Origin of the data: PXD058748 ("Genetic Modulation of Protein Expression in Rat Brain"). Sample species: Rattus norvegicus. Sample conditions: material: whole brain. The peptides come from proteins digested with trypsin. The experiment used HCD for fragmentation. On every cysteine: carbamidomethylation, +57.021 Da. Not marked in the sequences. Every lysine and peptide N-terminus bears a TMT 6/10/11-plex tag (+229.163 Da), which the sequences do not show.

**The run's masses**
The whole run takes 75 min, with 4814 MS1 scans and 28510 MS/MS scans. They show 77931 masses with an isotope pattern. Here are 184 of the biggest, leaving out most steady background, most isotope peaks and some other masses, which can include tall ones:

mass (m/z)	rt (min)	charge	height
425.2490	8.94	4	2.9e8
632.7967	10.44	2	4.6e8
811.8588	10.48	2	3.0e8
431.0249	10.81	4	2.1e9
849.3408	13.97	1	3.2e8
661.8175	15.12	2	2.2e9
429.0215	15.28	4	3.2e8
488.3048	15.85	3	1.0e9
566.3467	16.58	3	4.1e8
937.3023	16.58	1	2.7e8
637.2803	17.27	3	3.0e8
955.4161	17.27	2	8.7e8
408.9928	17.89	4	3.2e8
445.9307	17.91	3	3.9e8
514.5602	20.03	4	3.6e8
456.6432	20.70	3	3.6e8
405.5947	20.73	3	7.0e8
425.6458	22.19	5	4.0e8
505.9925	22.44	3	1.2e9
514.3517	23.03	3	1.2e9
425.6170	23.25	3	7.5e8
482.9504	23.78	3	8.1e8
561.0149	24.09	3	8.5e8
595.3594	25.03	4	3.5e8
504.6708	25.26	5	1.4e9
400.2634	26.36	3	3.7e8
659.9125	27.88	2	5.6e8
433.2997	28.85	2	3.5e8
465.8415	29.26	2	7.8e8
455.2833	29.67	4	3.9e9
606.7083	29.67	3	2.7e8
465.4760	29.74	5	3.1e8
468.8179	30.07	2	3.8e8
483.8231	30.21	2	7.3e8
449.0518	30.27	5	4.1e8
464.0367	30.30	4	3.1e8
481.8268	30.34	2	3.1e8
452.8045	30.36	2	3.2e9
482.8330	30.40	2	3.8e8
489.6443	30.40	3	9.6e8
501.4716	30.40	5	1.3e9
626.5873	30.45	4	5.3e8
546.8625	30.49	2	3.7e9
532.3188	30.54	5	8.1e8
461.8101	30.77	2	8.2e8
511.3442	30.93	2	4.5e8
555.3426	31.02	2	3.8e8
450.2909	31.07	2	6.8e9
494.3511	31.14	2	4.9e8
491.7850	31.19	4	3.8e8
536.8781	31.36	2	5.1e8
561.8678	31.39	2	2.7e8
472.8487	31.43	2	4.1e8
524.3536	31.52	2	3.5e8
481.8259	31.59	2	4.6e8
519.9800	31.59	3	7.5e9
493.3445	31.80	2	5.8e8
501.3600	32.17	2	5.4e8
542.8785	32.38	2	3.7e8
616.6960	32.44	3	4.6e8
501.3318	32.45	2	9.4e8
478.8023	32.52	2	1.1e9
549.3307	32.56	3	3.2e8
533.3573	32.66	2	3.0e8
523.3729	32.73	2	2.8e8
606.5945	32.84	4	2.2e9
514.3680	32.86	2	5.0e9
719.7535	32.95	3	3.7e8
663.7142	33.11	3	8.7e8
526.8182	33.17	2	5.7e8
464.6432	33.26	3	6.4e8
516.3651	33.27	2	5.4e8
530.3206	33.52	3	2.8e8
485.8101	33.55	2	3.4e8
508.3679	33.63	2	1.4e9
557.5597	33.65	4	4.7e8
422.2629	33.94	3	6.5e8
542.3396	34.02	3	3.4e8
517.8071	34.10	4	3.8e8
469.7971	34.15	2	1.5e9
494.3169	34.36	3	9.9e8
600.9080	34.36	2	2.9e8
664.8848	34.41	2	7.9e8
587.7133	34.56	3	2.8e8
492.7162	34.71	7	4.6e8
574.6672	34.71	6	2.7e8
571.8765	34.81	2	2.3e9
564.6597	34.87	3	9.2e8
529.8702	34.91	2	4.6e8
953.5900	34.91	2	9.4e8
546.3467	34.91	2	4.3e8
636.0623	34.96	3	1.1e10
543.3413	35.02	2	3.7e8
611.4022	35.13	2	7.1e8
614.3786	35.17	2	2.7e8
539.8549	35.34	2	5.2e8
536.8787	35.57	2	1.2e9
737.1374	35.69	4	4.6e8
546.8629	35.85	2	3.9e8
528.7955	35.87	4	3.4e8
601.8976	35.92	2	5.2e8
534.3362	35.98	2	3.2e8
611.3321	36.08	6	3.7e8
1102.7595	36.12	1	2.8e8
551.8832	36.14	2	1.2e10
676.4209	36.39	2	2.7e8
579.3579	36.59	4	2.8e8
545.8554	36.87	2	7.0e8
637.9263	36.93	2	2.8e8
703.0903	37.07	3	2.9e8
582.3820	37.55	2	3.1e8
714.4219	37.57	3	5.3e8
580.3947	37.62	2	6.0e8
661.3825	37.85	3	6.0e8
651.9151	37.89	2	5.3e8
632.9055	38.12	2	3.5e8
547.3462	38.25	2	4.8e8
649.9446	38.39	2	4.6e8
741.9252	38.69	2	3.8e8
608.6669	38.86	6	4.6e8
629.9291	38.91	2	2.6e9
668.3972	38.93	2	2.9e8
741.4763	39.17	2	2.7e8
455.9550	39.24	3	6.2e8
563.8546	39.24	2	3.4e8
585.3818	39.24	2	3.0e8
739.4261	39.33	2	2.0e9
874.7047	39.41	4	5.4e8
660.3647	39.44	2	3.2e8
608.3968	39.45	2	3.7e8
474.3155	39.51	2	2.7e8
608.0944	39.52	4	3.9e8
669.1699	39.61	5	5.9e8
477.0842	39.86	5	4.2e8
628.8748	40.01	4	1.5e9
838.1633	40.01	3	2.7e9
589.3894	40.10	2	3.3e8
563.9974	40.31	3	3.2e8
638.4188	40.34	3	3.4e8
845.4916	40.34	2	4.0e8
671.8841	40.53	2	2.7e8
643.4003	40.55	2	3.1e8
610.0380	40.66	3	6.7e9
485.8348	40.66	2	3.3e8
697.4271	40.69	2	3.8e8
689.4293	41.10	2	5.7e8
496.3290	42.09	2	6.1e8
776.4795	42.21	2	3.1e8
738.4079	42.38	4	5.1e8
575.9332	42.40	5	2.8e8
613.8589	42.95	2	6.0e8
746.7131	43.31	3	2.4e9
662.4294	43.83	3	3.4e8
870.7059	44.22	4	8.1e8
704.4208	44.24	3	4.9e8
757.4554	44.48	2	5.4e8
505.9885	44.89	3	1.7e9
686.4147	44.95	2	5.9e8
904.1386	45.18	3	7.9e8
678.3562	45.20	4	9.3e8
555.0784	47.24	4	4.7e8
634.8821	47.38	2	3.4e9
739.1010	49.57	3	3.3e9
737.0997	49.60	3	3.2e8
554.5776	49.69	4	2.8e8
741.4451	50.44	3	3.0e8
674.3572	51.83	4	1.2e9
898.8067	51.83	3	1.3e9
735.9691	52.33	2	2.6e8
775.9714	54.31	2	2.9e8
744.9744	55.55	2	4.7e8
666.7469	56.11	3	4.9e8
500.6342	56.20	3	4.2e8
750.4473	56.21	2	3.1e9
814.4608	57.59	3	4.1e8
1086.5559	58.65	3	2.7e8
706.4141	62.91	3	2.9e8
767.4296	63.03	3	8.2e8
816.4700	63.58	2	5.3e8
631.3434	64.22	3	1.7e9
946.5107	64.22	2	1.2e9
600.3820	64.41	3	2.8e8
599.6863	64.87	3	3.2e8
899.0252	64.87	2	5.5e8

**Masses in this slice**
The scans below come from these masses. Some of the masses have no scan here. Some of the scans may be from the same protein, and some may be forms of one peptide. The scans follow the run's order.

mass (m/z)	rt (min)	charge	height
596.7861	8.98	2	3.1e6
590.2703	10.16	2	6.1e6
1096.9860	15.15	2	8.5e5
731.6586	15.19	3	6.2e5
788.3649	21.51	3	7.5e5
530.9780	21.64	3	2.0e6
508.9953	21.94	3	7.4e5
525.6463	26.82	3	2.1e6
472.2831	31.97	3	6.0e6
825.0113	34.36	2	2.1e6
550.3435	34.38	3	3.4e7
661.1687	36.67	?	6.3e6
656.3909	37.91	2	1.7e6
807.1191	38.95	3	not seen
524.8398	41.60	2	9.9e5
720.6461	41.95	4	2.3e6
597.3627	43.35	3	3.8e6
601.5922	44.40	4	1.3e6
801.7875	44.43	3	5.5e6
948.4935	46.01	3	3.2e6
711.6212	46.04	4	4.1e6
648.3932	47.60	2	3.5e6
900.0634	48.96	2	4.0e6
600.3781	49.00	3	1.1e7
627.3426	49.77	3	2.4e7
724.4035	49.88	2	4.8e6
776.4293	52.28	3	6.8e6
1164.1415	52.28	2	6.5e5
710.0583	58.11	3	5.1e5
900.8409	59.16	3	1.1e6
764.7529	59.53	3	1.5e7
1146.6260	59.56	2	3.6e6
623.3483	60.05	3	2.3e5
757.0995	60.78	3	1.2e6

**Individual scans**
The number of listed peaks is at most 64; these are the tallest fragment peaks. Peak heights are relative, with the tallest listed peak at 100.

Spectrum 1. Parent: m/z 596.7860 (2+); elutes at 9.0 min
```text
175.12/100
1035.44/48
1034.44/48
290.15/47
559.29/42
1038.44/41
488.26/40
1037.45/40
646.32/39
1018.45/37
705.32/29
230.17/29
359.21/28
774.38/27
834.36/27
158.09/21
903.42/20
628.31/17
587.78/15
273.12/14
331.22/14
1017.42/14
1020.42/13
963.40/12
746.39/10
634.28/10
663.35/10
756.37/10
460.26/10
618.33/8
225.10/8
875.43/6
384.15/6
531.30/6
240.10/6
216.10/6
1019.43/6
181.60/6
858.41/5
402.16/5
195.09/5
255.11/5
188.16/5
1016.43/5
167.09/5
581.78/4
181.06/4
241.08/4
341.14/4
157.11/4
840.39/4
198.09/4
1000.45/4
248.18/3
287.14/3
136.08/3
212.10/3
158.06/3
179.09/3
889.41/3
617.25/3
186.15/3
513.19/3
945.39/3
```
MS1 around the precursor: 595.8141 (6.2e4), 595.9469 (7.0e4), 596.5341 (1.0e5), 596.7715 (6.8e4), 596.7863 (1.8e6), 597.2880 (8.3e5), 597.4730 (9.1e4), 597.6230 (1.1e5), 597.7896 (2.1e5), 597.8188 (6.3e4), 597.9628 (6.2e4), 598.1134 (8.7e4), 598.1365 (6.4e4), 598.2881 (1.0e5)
Fragment assignments: y1 (175.12), y2 (290.15), y5 (634.28), y6 (705.32), y7 (834.36), b1 (359.21), b2 (488.26), b3 (559.29), b4 (646.32), b5 (774.38), b6 (903.42), b7 (1018.45), y1-18 (157.11), y1-17 (158.09), y2-17 (273.12), y3-17 (402.16), y5-17 (617.25), b4-18 (628.31), b5-18 (756.37), b7-18 (1000.45), a1 (331.22), a2 (460.26), a3 (531.30), a4 (618.33), a5 (746.39), a6 (875.43), precursor-18^2 (587.78), int. SQ-18 (198.09), int. SQ (216.10), int. ASQ (287.14), intact tag (230.17)
Top hit: EEASQEDR
Match probability: 0.99
Source protein: Protein bassoon (Bsn, O88778)

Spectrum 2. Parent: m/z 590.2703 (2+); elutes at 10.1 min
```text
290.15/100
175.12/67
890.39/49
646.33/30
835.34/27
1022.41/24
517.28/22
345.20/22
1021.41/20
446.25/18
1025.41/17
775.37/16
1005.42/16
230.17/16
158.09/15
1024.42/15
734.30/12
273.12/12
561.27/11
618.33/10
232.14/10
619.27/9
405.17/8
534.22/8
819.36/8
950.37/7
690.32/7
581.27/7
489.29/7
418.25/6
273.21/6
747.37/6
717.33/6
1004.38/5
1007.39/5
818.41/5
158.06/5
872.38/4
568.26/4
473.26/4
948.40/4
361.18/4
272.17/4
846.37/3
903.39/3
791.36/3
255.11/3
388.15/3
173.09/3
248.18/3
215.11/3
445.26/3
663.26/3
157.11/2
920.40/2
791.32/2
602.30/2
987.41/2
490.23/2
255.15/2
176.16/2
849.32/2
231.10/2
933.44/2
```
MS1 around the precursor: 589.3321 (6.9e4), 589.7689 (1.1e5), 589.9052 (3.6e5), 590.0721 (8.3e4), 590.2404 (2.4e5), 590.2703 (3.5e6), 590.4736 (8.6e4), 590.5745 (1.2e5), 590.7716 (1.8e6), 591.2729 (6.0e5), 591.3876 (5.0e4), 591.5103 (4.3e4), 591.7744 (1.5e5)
Fragment assignments: y1 (175.12), y2 (290.15), y3 (405.17), y4 (534.22), y5 (663.26), y6 (734.30), y7 (835.34), b1 (345.20), b2 (446.25), b3 (517.28), b4 (646.33), b5 (775.37), b6 (890.39), b7 (1005.42), y1-18 (157.11), y1-17 (158.09), y2-17 (273.12), y3-17 (388.15), b6-18 (872.38), b7-18 (987.41), a2 (418.25), a3 (489.29), a4 (618.33), a5 (747.37), precursor-18^2 (581.27), int. TA (173.09), intact tag (230.17)
Top hit: DTAEEDDR
Match probability: 0.99
Source protein: Protein bassoon (Bsn, O88778)

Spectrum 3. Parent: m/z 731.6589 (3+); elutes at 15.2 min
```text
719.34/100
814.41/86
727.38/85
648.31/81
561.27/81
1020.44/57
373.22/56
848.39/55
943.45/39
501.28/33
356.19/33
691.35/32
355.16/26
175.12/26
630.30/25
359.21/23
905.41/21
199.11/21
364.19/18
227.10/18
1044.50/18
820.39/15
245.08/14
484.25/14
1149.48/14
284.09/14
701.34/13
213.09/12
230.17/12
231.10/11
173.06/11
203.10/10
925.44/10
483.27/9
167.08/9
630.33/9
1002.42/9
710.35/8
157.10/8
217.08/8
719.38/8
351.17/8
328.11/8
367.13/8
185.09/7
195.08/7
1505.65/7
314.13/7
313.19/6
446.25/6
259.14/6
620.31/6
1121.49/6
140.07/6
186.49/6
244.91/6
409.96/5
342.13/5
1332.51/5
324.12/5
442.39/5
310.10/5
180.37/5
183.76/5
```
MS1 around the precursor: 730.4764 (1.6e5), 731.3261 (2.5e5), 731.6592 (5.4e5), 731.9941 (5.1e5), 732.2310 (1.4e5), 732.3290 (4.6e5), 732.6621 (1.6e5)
Fragment assignments: y1 (175.12), y3 (373.22), y4 (501.28), y5 (630.33), y6 (727.38), y6^2 (364.19), y7 (814.41), y8 (943.45), y9 (1044.50), b1 (359.21), b2 (446.25), b3 (561.27), b4 (648.31), b5 (719.34), b6 (848.39), b7 (905.41), b8 (1020.44), b9 (1149.48), y2-17 (259.14), y3-17 (356.19), y4-18 (483.27), y4-17 (484.25), y6-17 (710.35), y8-18 (925.44), b4-18 (630.30), b5-18 (701.34), b8-18 (1002.42), a4 (620.31), a5 (691.35), a6 (820.39), a9 (1121.49), int. SP-28 (157.10), int. SP-18 (167.08), int. GD (173.06), int. SP (185.09), int. PT (199.11), int. ET-28 (203.10), int. ET-18 (213.09), int. ES (217.08), int. PE (227.10), int. ET (231.10), int. DE (245.08), int. ESP (314.13), int. PEQ (355.16), intact tag (230.17)
Top hit: ESDSAEGDETESPEQPTR
Match probability: 0.99
Source protein: DENN domain containing 1A (Dennd1a, A0ABK0LPF5)

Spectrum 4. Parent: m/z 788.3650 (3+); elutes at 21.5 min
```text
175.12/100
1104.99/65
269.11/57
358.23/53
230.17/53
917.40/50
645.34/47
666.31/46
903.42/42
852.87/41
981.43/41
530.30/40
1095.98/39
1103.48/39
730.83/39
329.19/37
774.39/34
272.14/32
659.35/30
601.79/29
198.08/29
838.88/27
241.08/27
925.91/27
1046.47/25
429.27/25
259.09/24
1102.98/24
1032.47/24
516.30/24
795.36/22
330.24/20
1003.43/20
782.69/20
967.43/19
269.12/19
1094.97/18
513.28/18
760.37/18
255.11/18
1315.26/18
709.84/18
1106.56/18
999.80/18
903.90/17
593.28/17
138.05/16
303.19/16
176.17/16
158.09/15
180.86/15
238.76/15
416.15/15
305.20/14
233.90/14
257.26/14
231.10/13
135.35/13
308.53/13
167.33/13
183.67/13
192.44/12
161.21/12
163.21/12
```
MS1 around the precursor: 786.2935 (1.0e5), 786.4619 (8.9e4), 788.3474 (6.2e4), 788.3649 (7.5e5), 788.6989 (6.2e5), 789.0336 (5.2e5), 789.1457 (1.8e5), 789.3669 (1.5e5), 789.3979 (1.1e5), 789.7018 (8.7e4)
Fragment assignments: y1 (175.12), y4 (530.30), y5 (659.35), y8 (1046.47), y9^2 (601.79), y10^2 (666.31), y11^2 (730.83), y12^2 (795.36), y16^2 (1003.43), b1 (358.23), b2 (429.27), b3 (516.30), b4 (645.34), b5 (774.39), b6 (903.42), b7 (1032.47), b12^2 (852.87), b13^2 (917.40), b14^2 (981.43), y1-17 (158.09), y2-17 (272.14), y4-17 (513.28), y9-17^2 (593.28), a1 (330.24), precursor-17^3 (782.69), int. EE-28 (231.10), int. EE-18 (241.08), int. EE (259.09), intact tag (230.17)
Top hit: QASEEEEEREEEEQLNR
Match probability: 0.99
Source protein: pre-rRNA 2'-O-ribose RNA methyltransferase FTSJ3 (Ftsj3, Q5RJT2)

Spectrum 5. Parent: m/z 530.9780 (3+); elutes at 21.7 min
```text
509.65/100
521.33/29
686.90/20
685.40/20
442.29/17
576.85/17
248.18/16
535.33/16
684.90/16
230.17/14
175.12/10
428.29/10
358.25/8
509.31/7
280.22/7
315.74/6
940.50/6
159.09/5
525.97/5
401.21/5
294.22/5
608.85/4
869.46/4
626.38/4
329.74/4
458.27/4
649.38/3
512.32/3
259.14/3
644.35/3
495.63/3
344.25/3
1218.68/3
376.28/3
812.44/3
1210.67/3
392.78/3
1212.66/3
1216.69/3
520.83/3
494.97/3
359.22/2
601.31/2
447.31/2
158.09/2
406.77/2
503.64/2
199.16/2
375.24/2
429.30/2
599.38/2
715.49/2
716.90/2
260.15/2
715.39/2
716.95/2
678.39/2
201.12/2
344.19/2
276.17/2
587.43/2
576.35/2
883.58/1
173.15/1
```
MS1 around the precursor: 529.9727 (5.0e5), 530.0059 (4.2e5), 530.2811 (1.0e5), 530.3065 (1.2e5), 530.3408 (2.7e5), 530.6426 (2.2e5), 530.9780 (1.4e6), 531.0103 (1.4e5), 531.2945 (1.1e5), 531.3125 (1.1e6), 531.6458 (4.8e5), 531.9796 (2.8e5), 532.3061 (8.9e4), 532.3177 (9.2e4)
Fragment assignments: y1 (175.12), y2 (276.17), y3 (375.24), b1 (587.43), b1^2 (294.22), b2^2 (329.74), b3 (715.49), b3^2 (358.25), b4^2 (406.77), b5 (883.58), b5^2 (442.29), b6^2 (535.33), b7 (1216.69), b7^2 (608.85), y1-17 (158.09), y2-17 (259.14), y4-64 (458.27), y5-64 (644.35), y6-64 (715.39), y7-64 (812.44), y8-64 (869.46), y9-64 (940.50), b8-18^2 (649.38), precursor-64^3 (509.65), imm W (159.09), intact tag (230.17)
Top hit: KAGPAWM(+15.99)VTR
Match probability: 0.99
Source protein: Microtubule-associated protein 6 (Map6, Q63560)

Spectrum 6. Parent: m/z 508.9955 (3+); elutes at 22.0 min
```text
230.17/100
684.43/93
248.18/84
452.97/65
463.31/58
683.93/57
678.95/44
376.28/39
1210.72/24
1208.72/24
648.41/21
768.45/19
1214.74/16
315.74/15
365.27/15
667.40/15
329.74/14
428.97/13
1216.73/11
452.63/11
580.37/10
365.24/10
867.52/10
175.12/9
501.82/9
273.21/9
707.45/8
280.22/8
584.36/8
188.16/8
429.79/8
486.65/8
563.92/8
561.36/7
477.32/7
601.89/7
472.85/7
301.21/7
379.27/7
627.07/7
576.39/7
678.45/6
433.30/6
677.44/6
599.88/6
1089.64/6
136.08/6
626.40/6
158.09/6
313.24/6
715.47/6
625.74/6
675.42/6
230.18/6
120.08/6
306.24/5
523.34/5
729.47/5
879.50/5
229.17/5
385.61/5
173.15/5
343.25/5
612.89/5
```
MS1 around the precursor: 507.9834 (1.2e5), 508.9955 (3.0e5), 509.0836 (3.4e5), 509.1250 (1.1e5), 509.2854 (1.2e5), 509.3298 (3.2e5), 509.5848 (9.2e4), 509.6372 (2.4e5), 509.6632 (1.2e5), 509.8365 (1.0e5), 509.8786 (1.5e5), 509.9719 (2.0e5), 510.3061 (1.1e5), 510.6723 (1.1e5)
Fragment assignments: y1 (376.28), y2 (523.34), y3 (580.37), y4 (667.40), y5 (768.45), y6 (867.52), y7^2 (612.89), b1 (301.21), b2^2 (329.74), b3^2 (379.27), b4^2 (429.79), b6^2 (501.82), a1 (273.21), imm F (120.08), intact tag (230.17)
Top hit: AKVTSGFK
Match probability: 0.99
Source protein: Contactin associated protein 2 (Cntnap2, A0A8I6GH02)

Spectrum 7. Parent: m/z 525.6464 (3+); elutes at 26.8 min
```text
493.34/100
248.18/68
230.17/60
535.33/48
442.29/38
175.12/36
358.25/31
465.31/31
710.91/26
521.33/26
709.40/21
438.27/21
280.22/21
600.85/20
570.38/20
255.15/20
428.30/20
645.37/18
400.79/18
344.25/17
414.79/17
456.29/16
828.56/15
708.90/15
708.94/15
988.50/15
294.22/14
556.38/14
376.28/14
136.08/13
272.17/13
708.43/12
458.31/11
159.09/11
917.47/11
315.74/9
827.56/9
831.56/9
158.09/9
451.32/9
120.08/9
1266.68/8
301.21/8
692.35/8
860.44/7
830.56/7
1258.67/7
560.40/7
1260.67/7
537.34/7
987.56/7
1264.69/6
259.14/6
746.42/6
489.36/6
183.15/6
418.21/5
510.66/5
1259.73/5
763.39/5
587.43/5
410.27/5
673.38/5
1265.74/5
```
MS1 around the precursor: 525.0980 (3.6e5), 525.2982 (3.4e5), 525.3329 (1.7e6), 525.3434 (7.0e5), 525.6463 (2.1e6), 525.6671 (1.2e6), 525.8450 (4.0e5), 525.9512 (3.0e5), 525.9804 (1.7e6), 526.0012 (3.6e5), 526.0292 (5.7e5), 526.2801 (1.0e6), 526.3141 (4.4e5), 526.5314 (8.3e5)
Compared with scan 5, the neutral mass is about 15.99 Da lighter. Shared peaks include scan 5's b1, b1^2, b3^2, b5^2, b6^2 and y1. Shifted by that mass, divided by the ion's charge: that scan's b7^2 to 600.85.
Fragment assignments: y1 (175.12), y5 (692.35), y6 (763.39), y7 (860.44), y8 (917.47), y9 (988.50), b1 (587.43), b1^2 (294.22), b3^2 (358.25), b5^2 (442.29), b6^2 (535.33), b7^2 (600.85), y1-17 (158.09), y2-17 (259.14), imm W (159.09), intact tag (230.17)
Top hit: KAGPAWMVTR
Match probability: 0.99
Source protein: Microtubule-associated protein 6 (Map6, Q63560)

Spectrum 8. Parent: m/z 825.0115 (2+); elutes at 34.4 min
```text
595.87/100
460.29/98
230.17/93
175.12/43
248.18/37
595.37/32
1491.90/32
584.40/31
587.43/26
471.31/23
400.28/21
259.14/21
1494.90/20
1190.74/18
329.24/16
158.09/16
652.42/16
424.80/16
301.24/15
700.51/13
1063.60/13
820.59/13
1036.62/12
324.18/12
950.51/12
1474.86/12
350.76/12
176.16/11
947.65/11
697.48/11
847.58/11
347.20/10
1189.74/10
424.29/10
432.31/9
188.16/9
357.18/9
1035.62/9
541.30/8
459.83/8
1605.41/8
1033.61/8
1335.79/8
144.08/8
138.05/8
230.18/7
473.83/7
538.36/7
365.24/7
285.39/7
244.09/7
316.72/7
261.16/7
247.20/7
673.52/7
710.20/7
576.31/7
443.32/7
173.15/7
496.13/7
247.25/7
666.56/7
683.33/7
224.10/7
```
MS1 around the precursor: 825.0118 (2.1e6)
Fragment assignments: y1 (175.12), y3 (347.20), y4 (460.29), b1 (587.43), b2 (700.51), b3 (847.58), b6 (1189.74), b6^2 (595.37), y1-17 (158.09), y2-17 (259.14), int. QDL (357.18), intact tag (230.17)
Top hit: KLFVQDLATR
Match probability: 0.99
Source protein: Kinesin-1 heavy chain (Kif5b, Q2PQA9)

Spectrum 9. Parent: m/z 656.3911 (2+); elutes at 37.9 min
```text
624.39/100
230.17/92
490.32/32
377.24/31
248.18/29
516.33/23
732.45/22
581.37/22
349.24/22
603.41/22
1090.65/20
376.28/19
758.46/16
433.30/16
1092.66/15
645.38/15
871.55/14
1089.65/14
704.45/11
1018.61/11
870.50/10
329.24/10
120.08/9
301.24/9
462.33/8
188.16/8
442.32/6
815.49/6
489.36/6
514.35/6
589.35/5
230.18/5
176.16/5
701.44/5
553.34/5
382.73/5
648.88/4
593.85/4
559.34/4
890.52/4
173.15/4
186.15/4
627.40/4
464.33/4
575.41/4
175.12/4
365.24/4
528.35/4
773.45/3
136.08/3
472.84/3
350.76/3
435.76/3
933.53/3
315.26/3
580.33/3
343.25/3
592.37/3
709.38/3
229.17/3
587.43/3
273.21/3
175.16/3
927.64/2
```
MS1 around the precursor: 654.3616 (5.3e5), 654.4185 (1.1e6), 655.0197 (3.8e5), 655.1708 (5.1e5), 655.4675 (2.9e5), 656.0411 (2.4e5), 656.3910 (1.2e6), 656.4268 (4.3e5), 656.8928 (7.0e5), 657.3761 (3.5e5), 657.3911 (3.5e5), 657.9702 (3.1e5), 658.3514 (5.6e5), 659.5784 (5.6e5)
Fragment assignments: y1 (376.28), y2 (433.30), y3 (580.33), y4 (709.38), b1 (377.24), b2 (490.32), b3 (603.41), b4 (732.45), y3-64 (516.33), y4-64 (645.38), y5-64 (758.46), y6-64 (871.55), b5-64 (815.49), a1 (349.24), a2 (462.33), a3 (575.41), a4 (704.45), precursor-64^2 (624.39), imm F (120.08), intact tag (230.17)
Top hit: FLLEM(+15.99)GK
Match probability: 0.99
Source protein: Synaptic vesicle glycoprotein 2B (Sv2b, Q63564)

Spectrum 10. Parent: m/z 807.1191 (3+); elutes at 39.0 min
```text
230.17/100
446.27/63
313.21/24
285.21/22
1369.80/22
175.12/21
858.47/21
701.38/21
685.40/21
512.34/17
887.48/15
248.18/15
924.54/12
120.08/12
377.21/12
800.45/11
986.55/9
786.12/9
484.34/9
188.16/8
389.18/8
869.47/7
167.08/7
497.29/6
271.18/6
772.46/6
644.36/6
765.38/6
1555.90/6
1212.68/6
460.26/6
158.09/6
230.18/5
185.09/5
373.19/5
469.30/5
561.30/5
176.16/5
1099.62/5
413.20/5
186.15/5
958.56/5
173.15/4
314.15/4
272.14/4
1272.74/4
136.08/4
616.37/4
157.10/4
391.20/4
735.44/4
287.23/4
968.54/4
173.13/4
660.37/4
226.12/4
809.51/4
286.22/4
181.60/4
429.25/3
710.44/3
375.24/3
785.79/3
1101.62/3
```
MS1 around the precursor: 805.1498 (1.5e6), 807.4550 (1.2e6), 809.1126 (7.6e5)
Fragment assignments: y1 (175.12), y3 (375.24), y4 (446.27), y6 (660.37), y8 (858.47), y10 (1272.74), y11 (1369.80), y11^2 (685.40), y13 (1555.90), b1 (377.21), b3 (561.30), b5 (765.38), y1-17 (158.09), y2-17 (271.18), y4-17 (429.25), b3-64 (497.29), b4-64 (644.36), b5-64 (701.38), b6-64 (800.45), b7-64 (887.48), b8-64 (986.55), precursor-64^3 (785.79), int. PSFG (389.18), int. SFGV (391.20), int. PTVD (413.20), int. PGK (512.34), int. PGKPT (710.44), int. PGKPTV (809.51), imm F (120.08), intact tag (230.17)
Top hit: M(+15.99)PSFGVSVPGKPTVDASLR
Match probability: 0.99
Source protein: AHNAK nucleoprotein 2 (Ahnak2, A0A8I6AAE1)

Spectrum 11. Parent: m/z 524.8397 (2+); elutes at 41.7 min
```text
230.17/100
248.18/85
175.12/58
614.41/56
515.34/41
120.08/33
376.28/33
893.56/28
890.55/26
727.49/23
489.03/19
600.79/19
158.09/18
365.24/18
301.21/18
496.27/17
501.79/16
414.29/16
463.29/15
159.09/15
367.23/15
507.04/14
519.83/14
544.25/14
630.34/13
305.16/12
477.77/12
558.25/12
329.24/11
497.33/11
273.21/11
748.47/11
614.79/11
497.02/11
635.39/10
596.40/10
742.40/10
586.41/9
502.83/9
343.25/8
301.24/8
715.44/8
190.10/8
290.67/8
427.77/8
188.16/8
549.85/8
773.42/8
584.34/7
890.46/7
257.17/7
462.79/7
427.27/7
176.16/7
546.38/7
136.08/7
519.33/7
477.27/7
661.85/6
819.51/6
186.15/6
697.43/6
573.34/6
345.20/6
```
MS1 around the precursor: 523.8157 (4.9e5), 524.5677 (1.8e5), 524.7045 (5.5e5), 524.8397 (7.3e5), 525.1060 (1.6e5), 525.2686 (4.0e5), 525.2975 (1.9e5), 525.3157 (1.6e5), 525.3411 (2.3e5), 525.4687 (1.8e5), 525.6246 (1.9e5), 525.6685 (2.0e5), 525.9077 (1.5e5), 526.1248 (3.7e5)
Fragment assignments: y1 (175.12), y5 (635.39), y6 (748.47), b1 (301.21), b2 (414.29), b3 (515.34), b4 (614.41), b5 (727.49), y1-17 (158.09), y2-17 (305.16), b3-18 (497.33), b4-18 (596.40), a1 (273.21), a4 (586.41), imm F (120.08), intact tag (230.17)
Top hit: AITVLFR
Match probability: 0.99
Source protein: Sodium leak channel NALCN (Nalcn, Q6Q760)

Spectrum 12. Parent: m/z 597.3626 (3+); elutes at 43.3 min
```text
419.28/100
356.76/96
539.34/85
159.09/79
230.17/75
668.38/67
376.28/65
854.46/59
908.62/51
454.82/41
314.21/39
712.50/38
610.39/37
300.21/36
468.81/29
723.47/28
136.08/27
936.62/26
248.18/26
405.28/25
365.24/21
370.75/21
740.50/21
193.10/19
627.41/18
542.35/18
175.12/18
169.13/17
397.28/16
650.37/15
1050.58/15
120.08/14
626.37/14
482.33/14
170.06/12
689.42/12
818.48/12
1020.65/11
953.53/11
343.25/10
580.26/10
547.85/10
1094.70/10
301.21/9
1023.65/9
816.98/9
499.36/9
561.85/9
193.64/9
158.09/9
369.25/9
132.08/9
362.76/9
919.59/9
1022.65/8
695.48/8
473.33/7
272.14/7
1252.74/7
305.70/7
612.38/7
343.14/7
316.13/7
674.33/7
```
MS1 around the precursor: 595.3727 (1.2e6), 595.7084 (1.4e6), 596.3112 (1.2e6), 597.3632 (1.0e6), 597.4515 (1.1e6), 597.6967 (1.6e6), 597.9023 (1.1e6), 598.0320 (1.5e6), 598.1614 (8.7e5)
Fragment assignments: y1 (376.28), y2 (539.34), y3 (668.38), y4 (854.46), y5 (953.53), y6 (1050.58), b1^2 (193.64), b2 (499.36), b3 (627.41), b3^2 (314.21), b4 (740.50), b4^2 (370.75), b5^2 (419.28), b6 (936.62), b6^2 (468.81), b7^2 (561.85), b8^2 (626.37), y3-18 (650.37), b2-17 (482.33), b3-17 (610.39), b3-17^2 (305.70), b4-17 (723.47), b6-17 (919.59), a4 (712.50), a6 (908.62), int. WE (316.13), imm Y (136.08), imm W (159.09), intact tag (230.17)
Top hit: RLQLPVWEYK
Match probability: 0.99
Source protein: RNA helicase (Dhx15, D3ZD97)

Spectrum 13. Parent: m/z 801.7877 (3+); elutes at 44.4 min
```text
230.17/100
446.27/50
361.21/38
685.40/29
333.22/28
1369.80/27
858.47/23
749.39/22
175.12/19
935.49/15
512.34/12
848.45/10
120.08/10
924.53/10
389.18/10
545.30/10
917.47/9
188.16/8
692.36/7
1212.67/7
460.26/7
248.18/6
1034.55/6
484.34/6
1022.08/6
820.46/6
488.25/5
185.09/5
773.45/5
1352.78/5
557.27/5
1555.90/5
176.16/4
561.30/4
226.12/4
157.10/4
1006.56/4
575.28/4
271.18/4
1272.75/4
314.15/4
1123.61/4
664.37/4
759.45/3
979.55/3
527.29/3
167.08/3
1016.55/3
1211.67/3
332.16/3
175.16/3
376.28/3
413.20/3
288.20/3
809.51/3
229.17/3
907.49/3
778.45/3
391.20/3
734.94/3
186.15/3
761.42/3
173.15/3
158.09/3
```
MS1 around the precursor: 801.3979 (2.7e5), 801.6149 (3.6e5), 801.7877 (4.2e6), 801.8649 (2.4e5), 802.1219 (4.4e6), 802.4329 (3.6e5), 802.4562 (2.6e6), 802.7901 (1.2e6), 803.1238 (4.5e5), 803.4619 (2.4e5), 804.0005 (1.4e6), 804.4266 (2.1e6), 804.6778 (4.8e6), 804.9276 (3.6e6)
Compared with scan 10, the neutral mass is about 15.99 Da lighter. Shared peaks include that scan's y1, y4, y8, y10, y11, y11^2 and y13. Moved by the same mass: that scan's b1 to 361.21, b3 to 545.30, b5 to 749.39.
Fragment assignments: y1 (175.12), y2 (288.20), y4 (446.27), y5 (561.30), y7 (761.42), y8 (858.47), y10 (1272.75), y11 (1369.80), y11^2 (685.40), y12^2 (734.94), y13 (1555.90), y13^2 (778.45), y18^2 (1022.08), b1 (361.21), b3 (545.30), b4 (692.36), b5 (749.39), b6 (848.45), b7 (935.49), b8 (1034.55), b11^2 (773.45), b15^2 (979.55), y1-17 (158.09), y2-17 (271.18), y11-17 (1352.78), b3-18 (527.29), b7-18 (917.47), b8-18 (1016.55), b16-17^2 (1006.56), a1 (333.22), a4 (664.37), a6 (820.46), a7 (907.49), int. GV (157.10), int. PS-18 (167.08), int. PS (185.09), int. PSF-18 (314.15), int. PSF (332.16), int. PSFG (389.18), int. SFGV (391.20), int. PTVD (413.20), int. PSFGV (488.25), int. PGK (512.34), int. PSFGVS (575.28), int. PGKPTV (809.51), imm F (120.08), intact tag (230.17)
Top hit: MPSFGVSVPGKPTVDASLR
Match probability: 0.99
Source protein: AHNAK nucleoprotein 2 (Ahnak2, A0A8I6AAE1)

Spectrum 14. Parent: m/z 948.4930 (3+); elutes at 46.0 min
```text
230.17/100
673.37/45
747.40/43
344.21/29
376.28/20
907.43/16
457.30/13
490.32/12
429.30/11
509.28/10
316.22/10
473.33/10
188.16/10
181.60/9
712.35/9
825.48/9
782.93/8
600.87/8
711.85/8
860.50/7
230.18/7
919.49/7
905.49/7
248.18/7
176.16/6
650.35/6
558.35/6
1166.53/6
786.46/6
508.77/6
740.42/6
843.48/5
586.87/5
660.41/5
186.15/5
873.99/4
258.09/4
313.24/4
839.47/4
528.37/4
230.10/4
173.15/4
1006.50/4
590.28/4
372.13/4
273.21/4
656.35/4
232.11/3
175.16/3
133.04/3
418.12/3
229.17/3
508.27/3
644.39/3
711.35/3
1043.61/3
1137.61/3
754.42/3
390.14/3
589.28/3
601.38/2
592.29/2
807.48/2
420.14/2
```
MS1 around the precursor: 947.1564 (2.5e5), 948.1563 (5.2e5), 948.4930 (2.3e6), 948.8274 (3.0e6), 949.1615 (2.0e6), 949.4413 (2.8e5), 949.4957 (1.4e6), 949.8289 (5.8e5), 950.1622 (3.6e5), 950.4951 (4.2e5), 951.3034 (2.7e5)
Fragment assignments: y1 (376.28), y2 (490.32), y3 (650.35), y4 (747.40), y5 (907.43), y6 (1006.50), y7 (1166.53), b1 (344.21), b2 (457.30), b3 (558.35), b4 (673.37), b5 (786.46), b6 (843.48), b7^2 (600.87), b9^2 (754.42), b10^2 (782.93), b11^2 (839.47), b12^2 (919.49), b4-17 (656.35), a1 (316.22), a2 (429.30), int. CP-28 (230.10), int. CP (258.09), int. PCN (372.13), int. CPC (418.12), int. CVC (420.14), int. LGK (528.37), imm C(cam) (133.04), intact tag (230.17)
Top hit: NLTDLGKFCGLCVCPCNK
Match probability: 0.99
Source protein: Synaptosomal-associated protein 25 (Snap25, P60881)

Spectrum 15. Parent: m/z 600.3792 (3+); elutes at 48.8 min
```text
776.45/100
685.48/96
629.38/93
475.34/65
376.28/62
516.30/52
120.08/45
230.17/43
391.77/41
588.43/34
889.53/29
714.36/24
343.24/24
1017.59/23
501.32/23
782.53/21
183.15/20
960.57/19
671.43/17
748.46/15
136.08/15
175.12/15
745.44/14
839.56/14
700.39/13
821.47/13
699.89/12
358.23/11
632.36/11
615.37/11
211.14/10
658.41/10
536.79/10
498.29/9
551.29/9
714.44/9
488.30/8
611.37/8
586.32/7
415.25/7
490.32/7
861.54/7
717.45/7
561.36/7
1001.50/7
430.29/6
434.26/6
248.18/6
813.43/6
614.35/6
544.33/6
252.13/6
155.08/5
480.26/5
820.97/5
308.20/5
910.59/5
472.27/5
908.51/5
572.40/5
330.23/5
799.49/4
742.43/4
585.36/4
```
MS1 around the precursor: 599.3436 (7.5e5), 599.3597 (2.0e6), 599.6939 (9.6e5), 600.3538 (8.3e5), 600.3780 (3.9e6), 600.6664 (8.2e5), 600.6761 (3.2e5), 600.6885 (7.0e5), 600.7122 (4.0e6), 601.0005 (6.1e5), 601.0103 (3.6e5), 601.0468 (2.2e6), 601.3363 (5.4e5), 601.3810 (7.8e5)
Fragment assignments: y1 (376.28), y2 (475.34), y3 (588.43), y4 (685.48), y4^2 (343.24), y5 (782.53), y5^2 (391.77), y6 (839.56), y7 (910.59), b1 (358.23), b2 (415.25), b3 (516.30), b4 (629.38), b5 (776.45), b6 (889.53), b7 (960.57), b8 (1017.59), b3-18 (498.29), b4-18 (611.37), a1 (330.23), a3 (488.30), a5 (748.46), a6 (861.54), int. GP (155.08), int. PL-28 (183.15), int. PL (211.14), int. GPP (252.13), int. PPL (308.20), imm F (120.08), intact tag (230.17)
Top hit: QGTIFLAGPPLVK
Match probability: 0.99
Source protein: Methylcrotonoyl-CoA carboxylase beta chain, mitochondrial (Mccc2, Q5XIT9)
Probable co-eluting peptide: GFPTIYFSPANK, charge 3, m/z 600.68; its peaks: b2 (434.26), y2 (490.32), y3 (561.36), b4 (632.36), y4 (658.41), b5 (745.44), b6 (908.51)

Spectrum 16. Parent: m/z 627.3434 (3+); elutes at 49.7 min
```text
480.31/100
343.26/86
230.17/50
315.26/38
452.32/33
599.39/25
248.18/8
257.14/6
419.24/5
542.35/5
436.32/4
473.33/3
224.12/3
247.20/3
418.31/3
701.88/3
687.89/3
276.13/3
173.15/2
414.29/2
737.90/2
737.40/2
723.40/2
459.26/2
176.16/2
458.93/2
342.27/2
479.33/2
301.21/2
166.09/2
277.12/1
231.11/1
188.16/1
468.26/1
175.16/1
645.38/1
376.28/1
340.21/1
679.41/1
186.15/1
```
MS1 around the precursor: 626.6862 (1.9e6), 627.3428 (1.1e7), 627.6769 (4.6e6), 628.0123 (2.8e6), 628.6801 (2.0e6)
Fragment assignments: y1 (376.28), y2 (473.33), b4 (645.38), intact tag (230.17)
Top hit: TINSWMNTMVPK
Match probability: 0.60
Source protein: Glia-derived nexin (Serpine2, P07092), if the peptide is right

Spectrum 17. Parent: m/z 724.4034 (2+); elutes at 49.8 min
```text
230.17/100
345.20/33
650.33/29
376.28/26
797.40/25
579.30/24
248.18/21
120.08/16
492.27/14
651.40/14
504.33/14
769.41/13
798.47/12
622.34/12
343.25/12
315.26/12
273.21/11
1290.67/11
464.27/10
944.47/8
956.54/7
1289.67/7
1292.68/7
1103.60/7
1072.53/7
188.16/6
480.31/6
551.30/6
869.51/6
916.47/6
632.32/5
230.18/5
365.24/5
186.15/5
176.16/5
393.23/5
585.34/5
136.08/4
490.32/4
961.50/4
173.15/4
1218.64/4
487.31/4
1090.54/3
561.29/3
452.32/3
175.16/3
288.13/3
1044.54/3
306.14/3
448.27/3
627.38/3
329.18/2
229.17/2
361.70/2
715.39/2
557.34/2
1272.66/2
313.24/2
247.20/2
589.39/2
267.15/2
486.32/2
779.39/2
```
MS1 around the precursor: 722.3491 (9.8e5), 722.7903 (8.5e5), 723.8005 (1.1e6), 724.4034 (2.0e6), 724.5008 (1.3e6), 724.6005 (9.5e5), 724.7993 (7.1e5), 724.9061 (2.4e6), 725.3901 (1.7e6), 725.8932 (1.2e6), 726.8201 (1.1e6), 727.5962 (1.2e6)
Fragment assignments: y1 (376.28), y2 (504.33), y3 (651.40), y4 (798.47), y5 (869.51), y6 (956.54), y7 (1103.60), b1 (345.20), b2 (492.27), b3 (579.30), b4 (650.33), b5 (797.40), b6 (944.47), b7 (1072.53), y2-18 (486.32), y2-17 (487.31), b3-18 (561.29), b4-18 (632.32), b5-18 (779.39), a2 (464.27), a3 (551.30), a4 (622.34), a5 (769.41), a6 (916.47), a7 (1044.54), precursor-18^2 (715.39), int. FSA-18 (288.13), int. FSA (306.14), imm F (120.08), intact tag (230.17)
Top hit: DFSAFFQK
Match probability: 0.99
Source protein: Mitochondrial proton/calcium exchanger protein (Letm1, Q5XIN6)

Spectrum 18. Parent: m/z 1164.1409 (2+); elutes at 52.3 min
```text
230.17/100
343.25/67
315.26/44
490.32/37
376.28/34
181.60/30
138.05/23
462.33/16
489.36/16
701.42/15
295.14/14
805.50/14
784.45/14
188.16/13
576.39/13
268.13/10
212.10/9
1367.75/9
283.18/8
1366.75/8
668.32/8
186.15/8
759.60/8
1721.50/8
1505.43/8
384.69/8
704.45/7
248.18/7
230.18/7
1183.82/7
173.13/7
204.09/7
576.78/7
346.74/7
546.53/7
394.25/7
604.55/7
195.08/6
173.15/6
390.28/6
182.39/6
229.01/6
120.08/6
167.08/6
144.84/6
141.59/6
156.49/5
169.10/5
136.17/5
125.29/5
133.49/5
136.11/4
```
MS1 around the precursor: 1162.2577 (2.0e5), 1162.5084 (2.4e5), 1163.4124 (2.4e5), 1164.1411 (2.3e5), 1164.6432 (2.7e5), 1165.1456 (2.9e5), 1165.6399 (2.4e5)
Fragment assignments: y1 (376.28), y2 (489.36), y3 (576.39), y4 (704.45), y5 (805.50), y10 (1366.75), b1 (343.25), b2 (490.32), b4 (701.42), b5-64 (784.45), a1 (315.26), a2 (462.33), imm F (120.08), intact tag (230.17), y10 M+1 (1367.75)
Top hit: LFPNM(+15.99)LPSTFETQSIK
Match probability: 0.99
Source protein: Mitochondrial proton/calcium exchanger protein (Letm1, Q5XIN6)

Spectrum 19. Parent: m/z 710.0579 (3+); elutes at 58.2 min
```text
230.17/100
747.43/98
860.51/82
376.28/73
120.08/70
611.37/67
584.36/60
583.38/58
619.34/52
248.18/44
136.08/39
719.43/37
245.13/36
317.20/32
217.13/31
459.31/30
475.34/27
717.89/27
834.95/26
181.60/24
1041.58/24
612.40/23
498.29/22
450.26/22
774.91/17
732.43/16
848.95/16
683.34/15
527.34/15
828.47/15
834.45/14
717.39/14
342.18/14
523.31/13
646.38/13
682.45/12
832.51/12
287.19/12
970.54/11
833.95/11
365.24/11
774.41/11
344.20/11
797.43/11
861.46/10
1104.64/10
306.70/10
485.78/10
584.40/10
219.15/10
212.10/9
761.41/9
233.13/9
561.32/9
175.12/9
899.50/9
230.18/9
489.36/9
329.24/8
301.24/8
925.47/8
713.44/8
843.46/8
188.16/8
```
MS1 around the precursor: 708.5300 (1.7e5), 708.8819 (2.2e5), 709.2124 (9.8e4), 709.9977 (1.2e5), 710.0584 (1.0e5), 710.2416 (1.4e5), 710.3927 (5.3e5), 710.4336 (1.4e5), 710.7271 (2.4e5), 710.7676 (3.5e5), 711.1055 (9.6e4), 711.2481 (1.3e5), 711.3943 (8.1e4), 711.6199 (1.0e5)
Fragment assignments: y1 (376.28), y2 (523.31), y3 (683.34), y3^2 (342.18), y5 (925.47), b1 (317.20), b3 (527.34), b4 (584.36), b5 (747.43), b6 (860.51), b8 (1104.64), y2-64 (459.31), y3-64 (619.34), y4-64 (732.43), a5 (719.43), a6 (832.51), int. PFV (344.20), imm F (120.08), imm Y (136.08), intact tag (230.17)
Top hit: SPIGYLPFVEICM(+15.99)K
Match probability: 0.99
Source protein: Vacuolar protein sorting-associated protein 16 homolog (Vps16, A6HQ90)

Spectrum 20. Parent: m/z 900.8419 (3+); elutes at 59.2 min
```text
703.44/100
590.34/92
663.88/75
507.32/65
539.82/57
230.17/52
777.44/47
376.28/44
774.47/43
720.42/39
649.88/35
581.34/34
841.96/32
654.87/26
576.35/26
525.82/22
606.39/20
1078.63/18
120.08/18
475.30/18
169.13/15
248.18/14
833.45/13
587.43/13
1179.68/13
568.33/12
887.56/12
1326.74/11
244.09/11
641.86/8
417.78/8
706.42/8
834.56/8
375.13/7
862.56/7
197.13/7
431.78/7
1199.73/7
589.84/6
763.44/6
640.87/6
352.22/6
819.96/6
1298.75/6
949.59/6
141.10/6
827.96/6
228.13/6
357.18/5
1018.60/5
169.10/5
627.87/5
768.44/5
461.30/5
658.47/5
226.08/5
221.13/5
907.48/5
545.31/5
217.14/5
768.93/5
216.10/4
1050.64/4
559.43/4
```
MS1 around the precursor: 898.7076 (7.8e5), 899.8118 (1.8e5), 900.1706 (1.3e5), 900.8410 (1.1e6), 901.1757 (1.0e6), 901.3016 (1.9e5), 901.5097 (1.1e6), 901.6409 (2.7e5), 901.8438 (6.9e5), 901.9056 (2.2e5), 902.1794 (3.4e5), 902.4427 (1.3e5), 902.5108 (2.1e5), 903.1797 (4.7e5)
Fragment assignments: y1 (376.28), y2 (507.32), y3 (606.39), y4 (703.44), y4^2 (352.22), y5 (774.47), y6 (887.56), y7 (1018.60), b1 (587.43), b2 (658.47), b4 (862.56), b4^2 (431.78), b5 (949.59), b5^2 (475.30), b6 (1078.63), b6^2 (539.82), b7 (1179.68), b7^2 (590.34), b8 (1326.74), b8^2 (663.88), b9^2 (720.42), b10^2 (777.44), b11^2 (841.96), b12^2 (907.48), b7-18^2 (581.34), b8-18^2 (654.87), b10-18^2 (768.44), b10-17^2 (768.93), b11-17^2 (833.45), a1 (559.43), a4 (834.56), a6 (1050.64), a8 (1298.75), int. AP-28 (141.10), int. AP (169.10), int. PV-28 (169.13), int. PV (197.13), int. NE-28 (216.10), int. NE-18 (226.08), int. LN (228.13), int. NE (244.09), int. LNE (357.18), int. NEM (375.13), imm F (120.08), intact tag (230.17)
Top hit: KAGFSETFLNEMIAPVMK
Match probability: 0.99
Source protein: Prenylcysteine oxidase 1 (Pcyox1, Q99ML5)

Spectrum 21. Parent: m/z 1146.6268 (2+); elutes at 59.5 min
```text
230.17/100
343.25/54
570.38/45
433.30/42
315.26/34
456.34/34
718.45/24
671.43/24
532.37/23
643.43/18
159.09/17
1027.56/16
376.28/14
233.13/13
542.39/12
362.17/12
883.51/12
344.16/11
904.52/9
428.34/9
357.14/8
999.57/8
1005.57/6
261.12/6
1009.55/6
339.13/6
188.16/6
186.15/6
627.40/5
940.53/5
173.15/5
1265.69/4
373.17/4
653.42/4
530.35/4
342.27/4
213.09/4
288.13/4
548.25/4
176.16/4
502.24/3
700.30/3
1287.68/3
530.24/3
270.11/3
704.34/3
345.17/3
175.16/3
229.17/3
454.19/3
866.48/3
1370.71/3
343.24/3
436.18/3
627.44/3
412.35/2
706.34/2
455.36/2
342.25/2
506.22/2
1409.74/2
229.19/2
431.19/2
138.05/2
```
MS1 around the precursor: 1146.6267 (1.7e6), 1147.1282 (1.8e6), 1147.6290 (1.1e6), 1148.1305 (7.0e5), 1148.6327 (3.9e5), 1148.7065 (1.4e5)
Fragment assignments: y1 (376.28), y2 (433.30), y3 (532.37), y4 (718.45), y5 (904.52), y6 (1005.57), y8 (1265.69), y10 (1409.74), b1 (343.25), b2 (456.34), b3 (570.38), b4 (671.43), b6 (883.51), b7 (940.53), b8 (1027.56), b10 (1287.68), b4-18 (653.42), b6-17 (866.48), b8-18 (1009.55), b11-18 (1370.71), a1 (315.26), a2 (428.34), a3 (542.39), a4 (643.43), a8 (999.57), int. PD (213.09), int. PY-28 (233.13), int. PY (261.12), int. PDG (270.11), int. TW (288.13), int. PYT-18 (344.16), int. WW-28 (345.17), int. PDGS (357.14), int. PYT (362.17), int. WW (373.17), int. PDGSP (454.19), int. PYTW (548.25), imm W (159.09), intact tag (230.17)
Top hit: LLNTPDGSPYTWWVGK
Match probability: 0.99
Source protein: Contactin associated protein 2 (Cntnap2, A0A8I6GH02)

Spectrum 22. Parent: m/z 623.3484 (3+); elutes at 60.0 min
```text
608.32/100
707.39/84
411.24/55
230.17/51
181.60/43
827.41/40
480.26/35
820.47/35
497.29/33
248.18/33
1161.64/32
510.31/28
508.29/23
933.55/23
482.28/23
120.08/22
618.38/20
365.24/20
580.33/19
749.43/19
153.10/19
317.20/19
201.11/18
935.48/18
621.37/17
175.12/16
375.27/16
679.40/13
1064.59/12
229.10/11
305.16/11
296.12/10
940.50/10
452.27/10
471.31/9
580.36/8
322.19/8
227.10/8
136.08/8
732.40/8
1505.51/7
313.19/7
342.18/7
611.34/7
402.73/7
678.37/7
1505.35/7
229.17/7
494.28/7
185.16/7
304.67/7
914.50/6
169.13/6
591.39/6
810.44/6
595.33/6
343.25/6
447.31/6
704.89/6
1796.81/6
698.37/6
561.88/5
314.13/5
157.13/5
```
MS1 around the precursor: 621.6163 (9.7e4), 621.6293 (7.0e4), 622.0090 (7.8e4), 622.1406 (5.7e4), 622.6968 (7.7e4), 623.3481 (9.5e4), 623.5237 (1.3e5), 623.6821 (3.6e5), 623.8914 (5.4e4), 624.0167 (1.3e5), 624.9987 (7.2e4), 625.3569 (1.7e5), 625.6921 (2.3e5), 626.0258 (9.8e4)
Fragment assignments: y1 (175.12), y2 (322.19), y4 (508.29), y5 (621.37), y6 (749.43), y7 (820.47), y8 (933.55), y9 (1064.59), y10 (1161.64), b1 (317.20), b2 (480.26), b3 (608.32), b4 (707.39), b6 (935.48), y2-17 (305.16), y6-17 (732.40), a2 (452.27), a3 (580.33), a4 (679.40), int. PM-28 (201.11), int. PM (229.10), int. LAQ (313.19), int. PML (342.18), imm F (120.08), imm Y (136.08), intact tag (230.17)
Top hit: SYQVPMLAQLSVFR
Match probability: 0.99
Source protein: Glia-derived nexin (Serpine2, P07092)

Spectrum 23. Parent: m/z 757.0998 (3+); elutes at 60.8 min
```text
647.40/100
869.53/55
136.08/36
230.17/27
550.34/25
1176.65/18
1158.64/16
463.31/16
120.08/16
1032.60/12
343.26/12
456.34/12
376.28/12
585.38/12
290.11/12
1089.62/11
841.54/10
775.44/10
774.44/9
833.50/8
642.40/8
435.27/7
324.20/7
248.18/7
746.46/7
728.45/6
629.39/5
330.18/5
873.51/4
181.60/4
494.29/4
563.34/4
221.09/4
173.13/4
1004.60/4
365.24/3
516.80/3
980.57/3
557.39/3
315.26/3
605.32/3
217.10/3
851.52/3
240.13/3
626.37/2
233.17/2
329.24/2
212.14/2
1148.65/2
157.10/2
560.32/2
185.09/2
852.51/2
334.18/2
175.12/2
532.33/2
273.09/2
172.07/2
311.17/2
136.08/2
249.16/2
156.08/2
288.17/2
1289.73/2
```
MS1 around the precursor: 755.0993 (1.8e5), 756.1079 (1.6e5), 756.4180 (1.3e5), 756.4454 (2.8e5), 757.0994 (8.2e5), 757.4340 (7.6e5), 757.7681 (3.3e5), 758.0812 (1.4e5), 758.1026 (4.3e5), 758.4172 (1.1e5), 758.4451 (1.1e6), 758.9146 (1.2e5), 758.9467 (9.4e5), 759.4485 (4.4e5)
Fragment assignments: y1 (376.28), y2 (463.31), y3 (550.34), y4 (647.40), y4^2 (324.20), y5 (746.46), y6 (833.50), y7 (980.57), y15^3 (605.32), b1 (343.26), b2 (456.34), b3 (585.38), b4 (642.40), b6 (869.53), b7 (1032.60), b8 (1089.62), b9 (1176.65), b10 (1289.73), y3-18 (532.33), y4-18 (629.39), y5-18 (728.45), b6-18 (851.52), b6-17 (852.51), b9-18 (1158.64), a1 (315.26), a3 (557.39), a6 (841.54), a7 (1004.60), a9 (1148.65), int. PS-28 (157.10), int. GN (172.07), int. PS (185.09), int. YG (221.09), int. LYG (334.18), imm F (120.08), imm Y (136.08), intact tag (230.17)
Top hit: LLEGNLYGSLFSVPSSK
Match probability: 0.99
Source protein: Glutamate receptor ionotropic, NMDA 2A (Grin2a, Q00959)

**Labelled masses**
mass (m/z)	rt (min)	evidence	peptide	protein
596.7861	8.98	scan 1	EEASQEDR	Bsn
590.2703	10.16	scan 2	DTAEEDDR	Bsn
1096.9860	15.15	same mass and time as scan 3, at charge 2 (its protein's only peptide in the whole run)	ESDSAEGDETESPEQPTR	Dennd1a (rests on one peptide)
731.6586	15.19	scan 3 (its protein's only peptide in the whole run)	ESDSAEGDETESPEQPTR	Dennd1a (rests on one peptide)
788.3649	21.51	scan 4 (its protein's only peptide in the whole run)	QASEEEEEREEEEQLNR	Ftsj3 (rests on one peptide)
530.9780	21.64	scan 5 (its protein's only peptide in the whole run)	KAGPAWM(+15.99)VTR	Map6 (rests on one peptide)
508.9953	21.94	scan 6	AKVTSGFK	Cntnap2
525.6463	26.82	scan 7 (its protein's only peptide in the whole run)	KAGPAWMVTR	Map6 (rests on one peptide)
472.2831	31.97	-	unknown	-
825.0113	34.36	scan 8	KLFVQDLATR	Kif5b
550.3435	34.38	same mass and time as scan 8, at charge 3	KLFVQDLATR	Kif5b
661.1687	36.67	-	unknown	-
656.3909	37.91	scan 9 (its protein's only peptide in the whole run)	FLLEM(+15.99)GK	Sv2b (rests on one peptide)
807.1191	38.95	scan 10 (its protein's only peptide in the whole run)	M(+15.99)PSFGVSVPGKPTVDASLR	Ahnak2 (rests on one peptide)
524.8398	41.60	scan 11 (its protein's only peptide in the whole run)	AITVLFR	Nalcn (rests on one peptide)
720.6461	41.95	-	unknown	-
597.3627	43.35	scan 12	RLQLPVWEYK	Dhx15
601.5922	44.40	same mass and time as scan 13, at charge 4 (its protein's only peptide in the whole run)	MPSFGVSVPGKPTVDASLR	Ahnak2 (rests on one peptide)
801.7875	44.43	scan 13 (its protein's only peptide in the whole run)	MPSFGVSVPGKPTVDASLR	Ahnak2 (rests on one peptide)
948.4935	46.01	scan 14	NLTDLGKFCGLCVCPCNK	Snap25
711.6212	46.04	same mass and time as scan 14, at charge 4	NLTDLGKFCGLCVCPCNK	Snap25
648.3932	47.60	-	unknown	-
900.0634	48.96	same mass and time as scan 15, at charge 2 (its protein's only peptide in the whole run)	QGTIFLAGPPLVK	Mccc2 (rests on one peptide)
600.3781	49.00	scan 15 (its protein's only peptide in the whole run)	QGTIFLAGPPLVK	Mccc2 (rests on one peptide)
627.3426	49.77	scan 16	TINSWMNTMVPK (uncertain)	Serpine2, if the peptide is right
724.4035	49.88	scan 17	DFSAFFQK	Letm1
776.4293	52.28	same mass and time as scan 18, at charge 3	LFPNM(+15.99)LPSTFETQSIK	Letm1
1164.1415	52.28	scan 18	LFPNM(+15.99)LPSTFETQSIK	Letm1
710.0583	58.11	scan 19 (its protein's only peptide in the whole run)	SPIGYLPFVEICM(+15.99)K	Vps16 (rests on one peptide)
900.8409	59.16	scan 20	KAGFSETFLNEMIAPVMK	Pcyox1
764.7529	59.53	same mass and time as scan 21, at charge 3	LLNTPDGSPYTWWVGK	Cntnap2
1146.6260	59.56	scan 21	LLNTPDGSPYTWWVGK	Cntnap2
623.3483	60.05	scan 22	SYQVPMLAQLSVFR	Serpine2
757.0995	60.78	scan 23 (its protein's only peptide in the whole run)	LLEGNLYGSLFSVPSSK	Grin2a (rests on one peptide)

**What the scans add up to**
- Scans 1 and 2: 2 peptides of Protein bassoon (Bsn, O88778). These scans cover residues 2351-2358 and 3424-3431 of its 3938 residues.
- Scans 6 and 21: 2 peptides of Contactin associated protein 2 (Cntnap2, A0A8I6GH02). These scans cover residues 695-710 and 953-960 of its 1332 residues.
- Scans 17 and 18: 2 peptides of Mitochondrial proton/calcium exchanger protein (Letm1, Q5XIN6). These scans cover residues 230-245 and 284-291 of its 739 residues.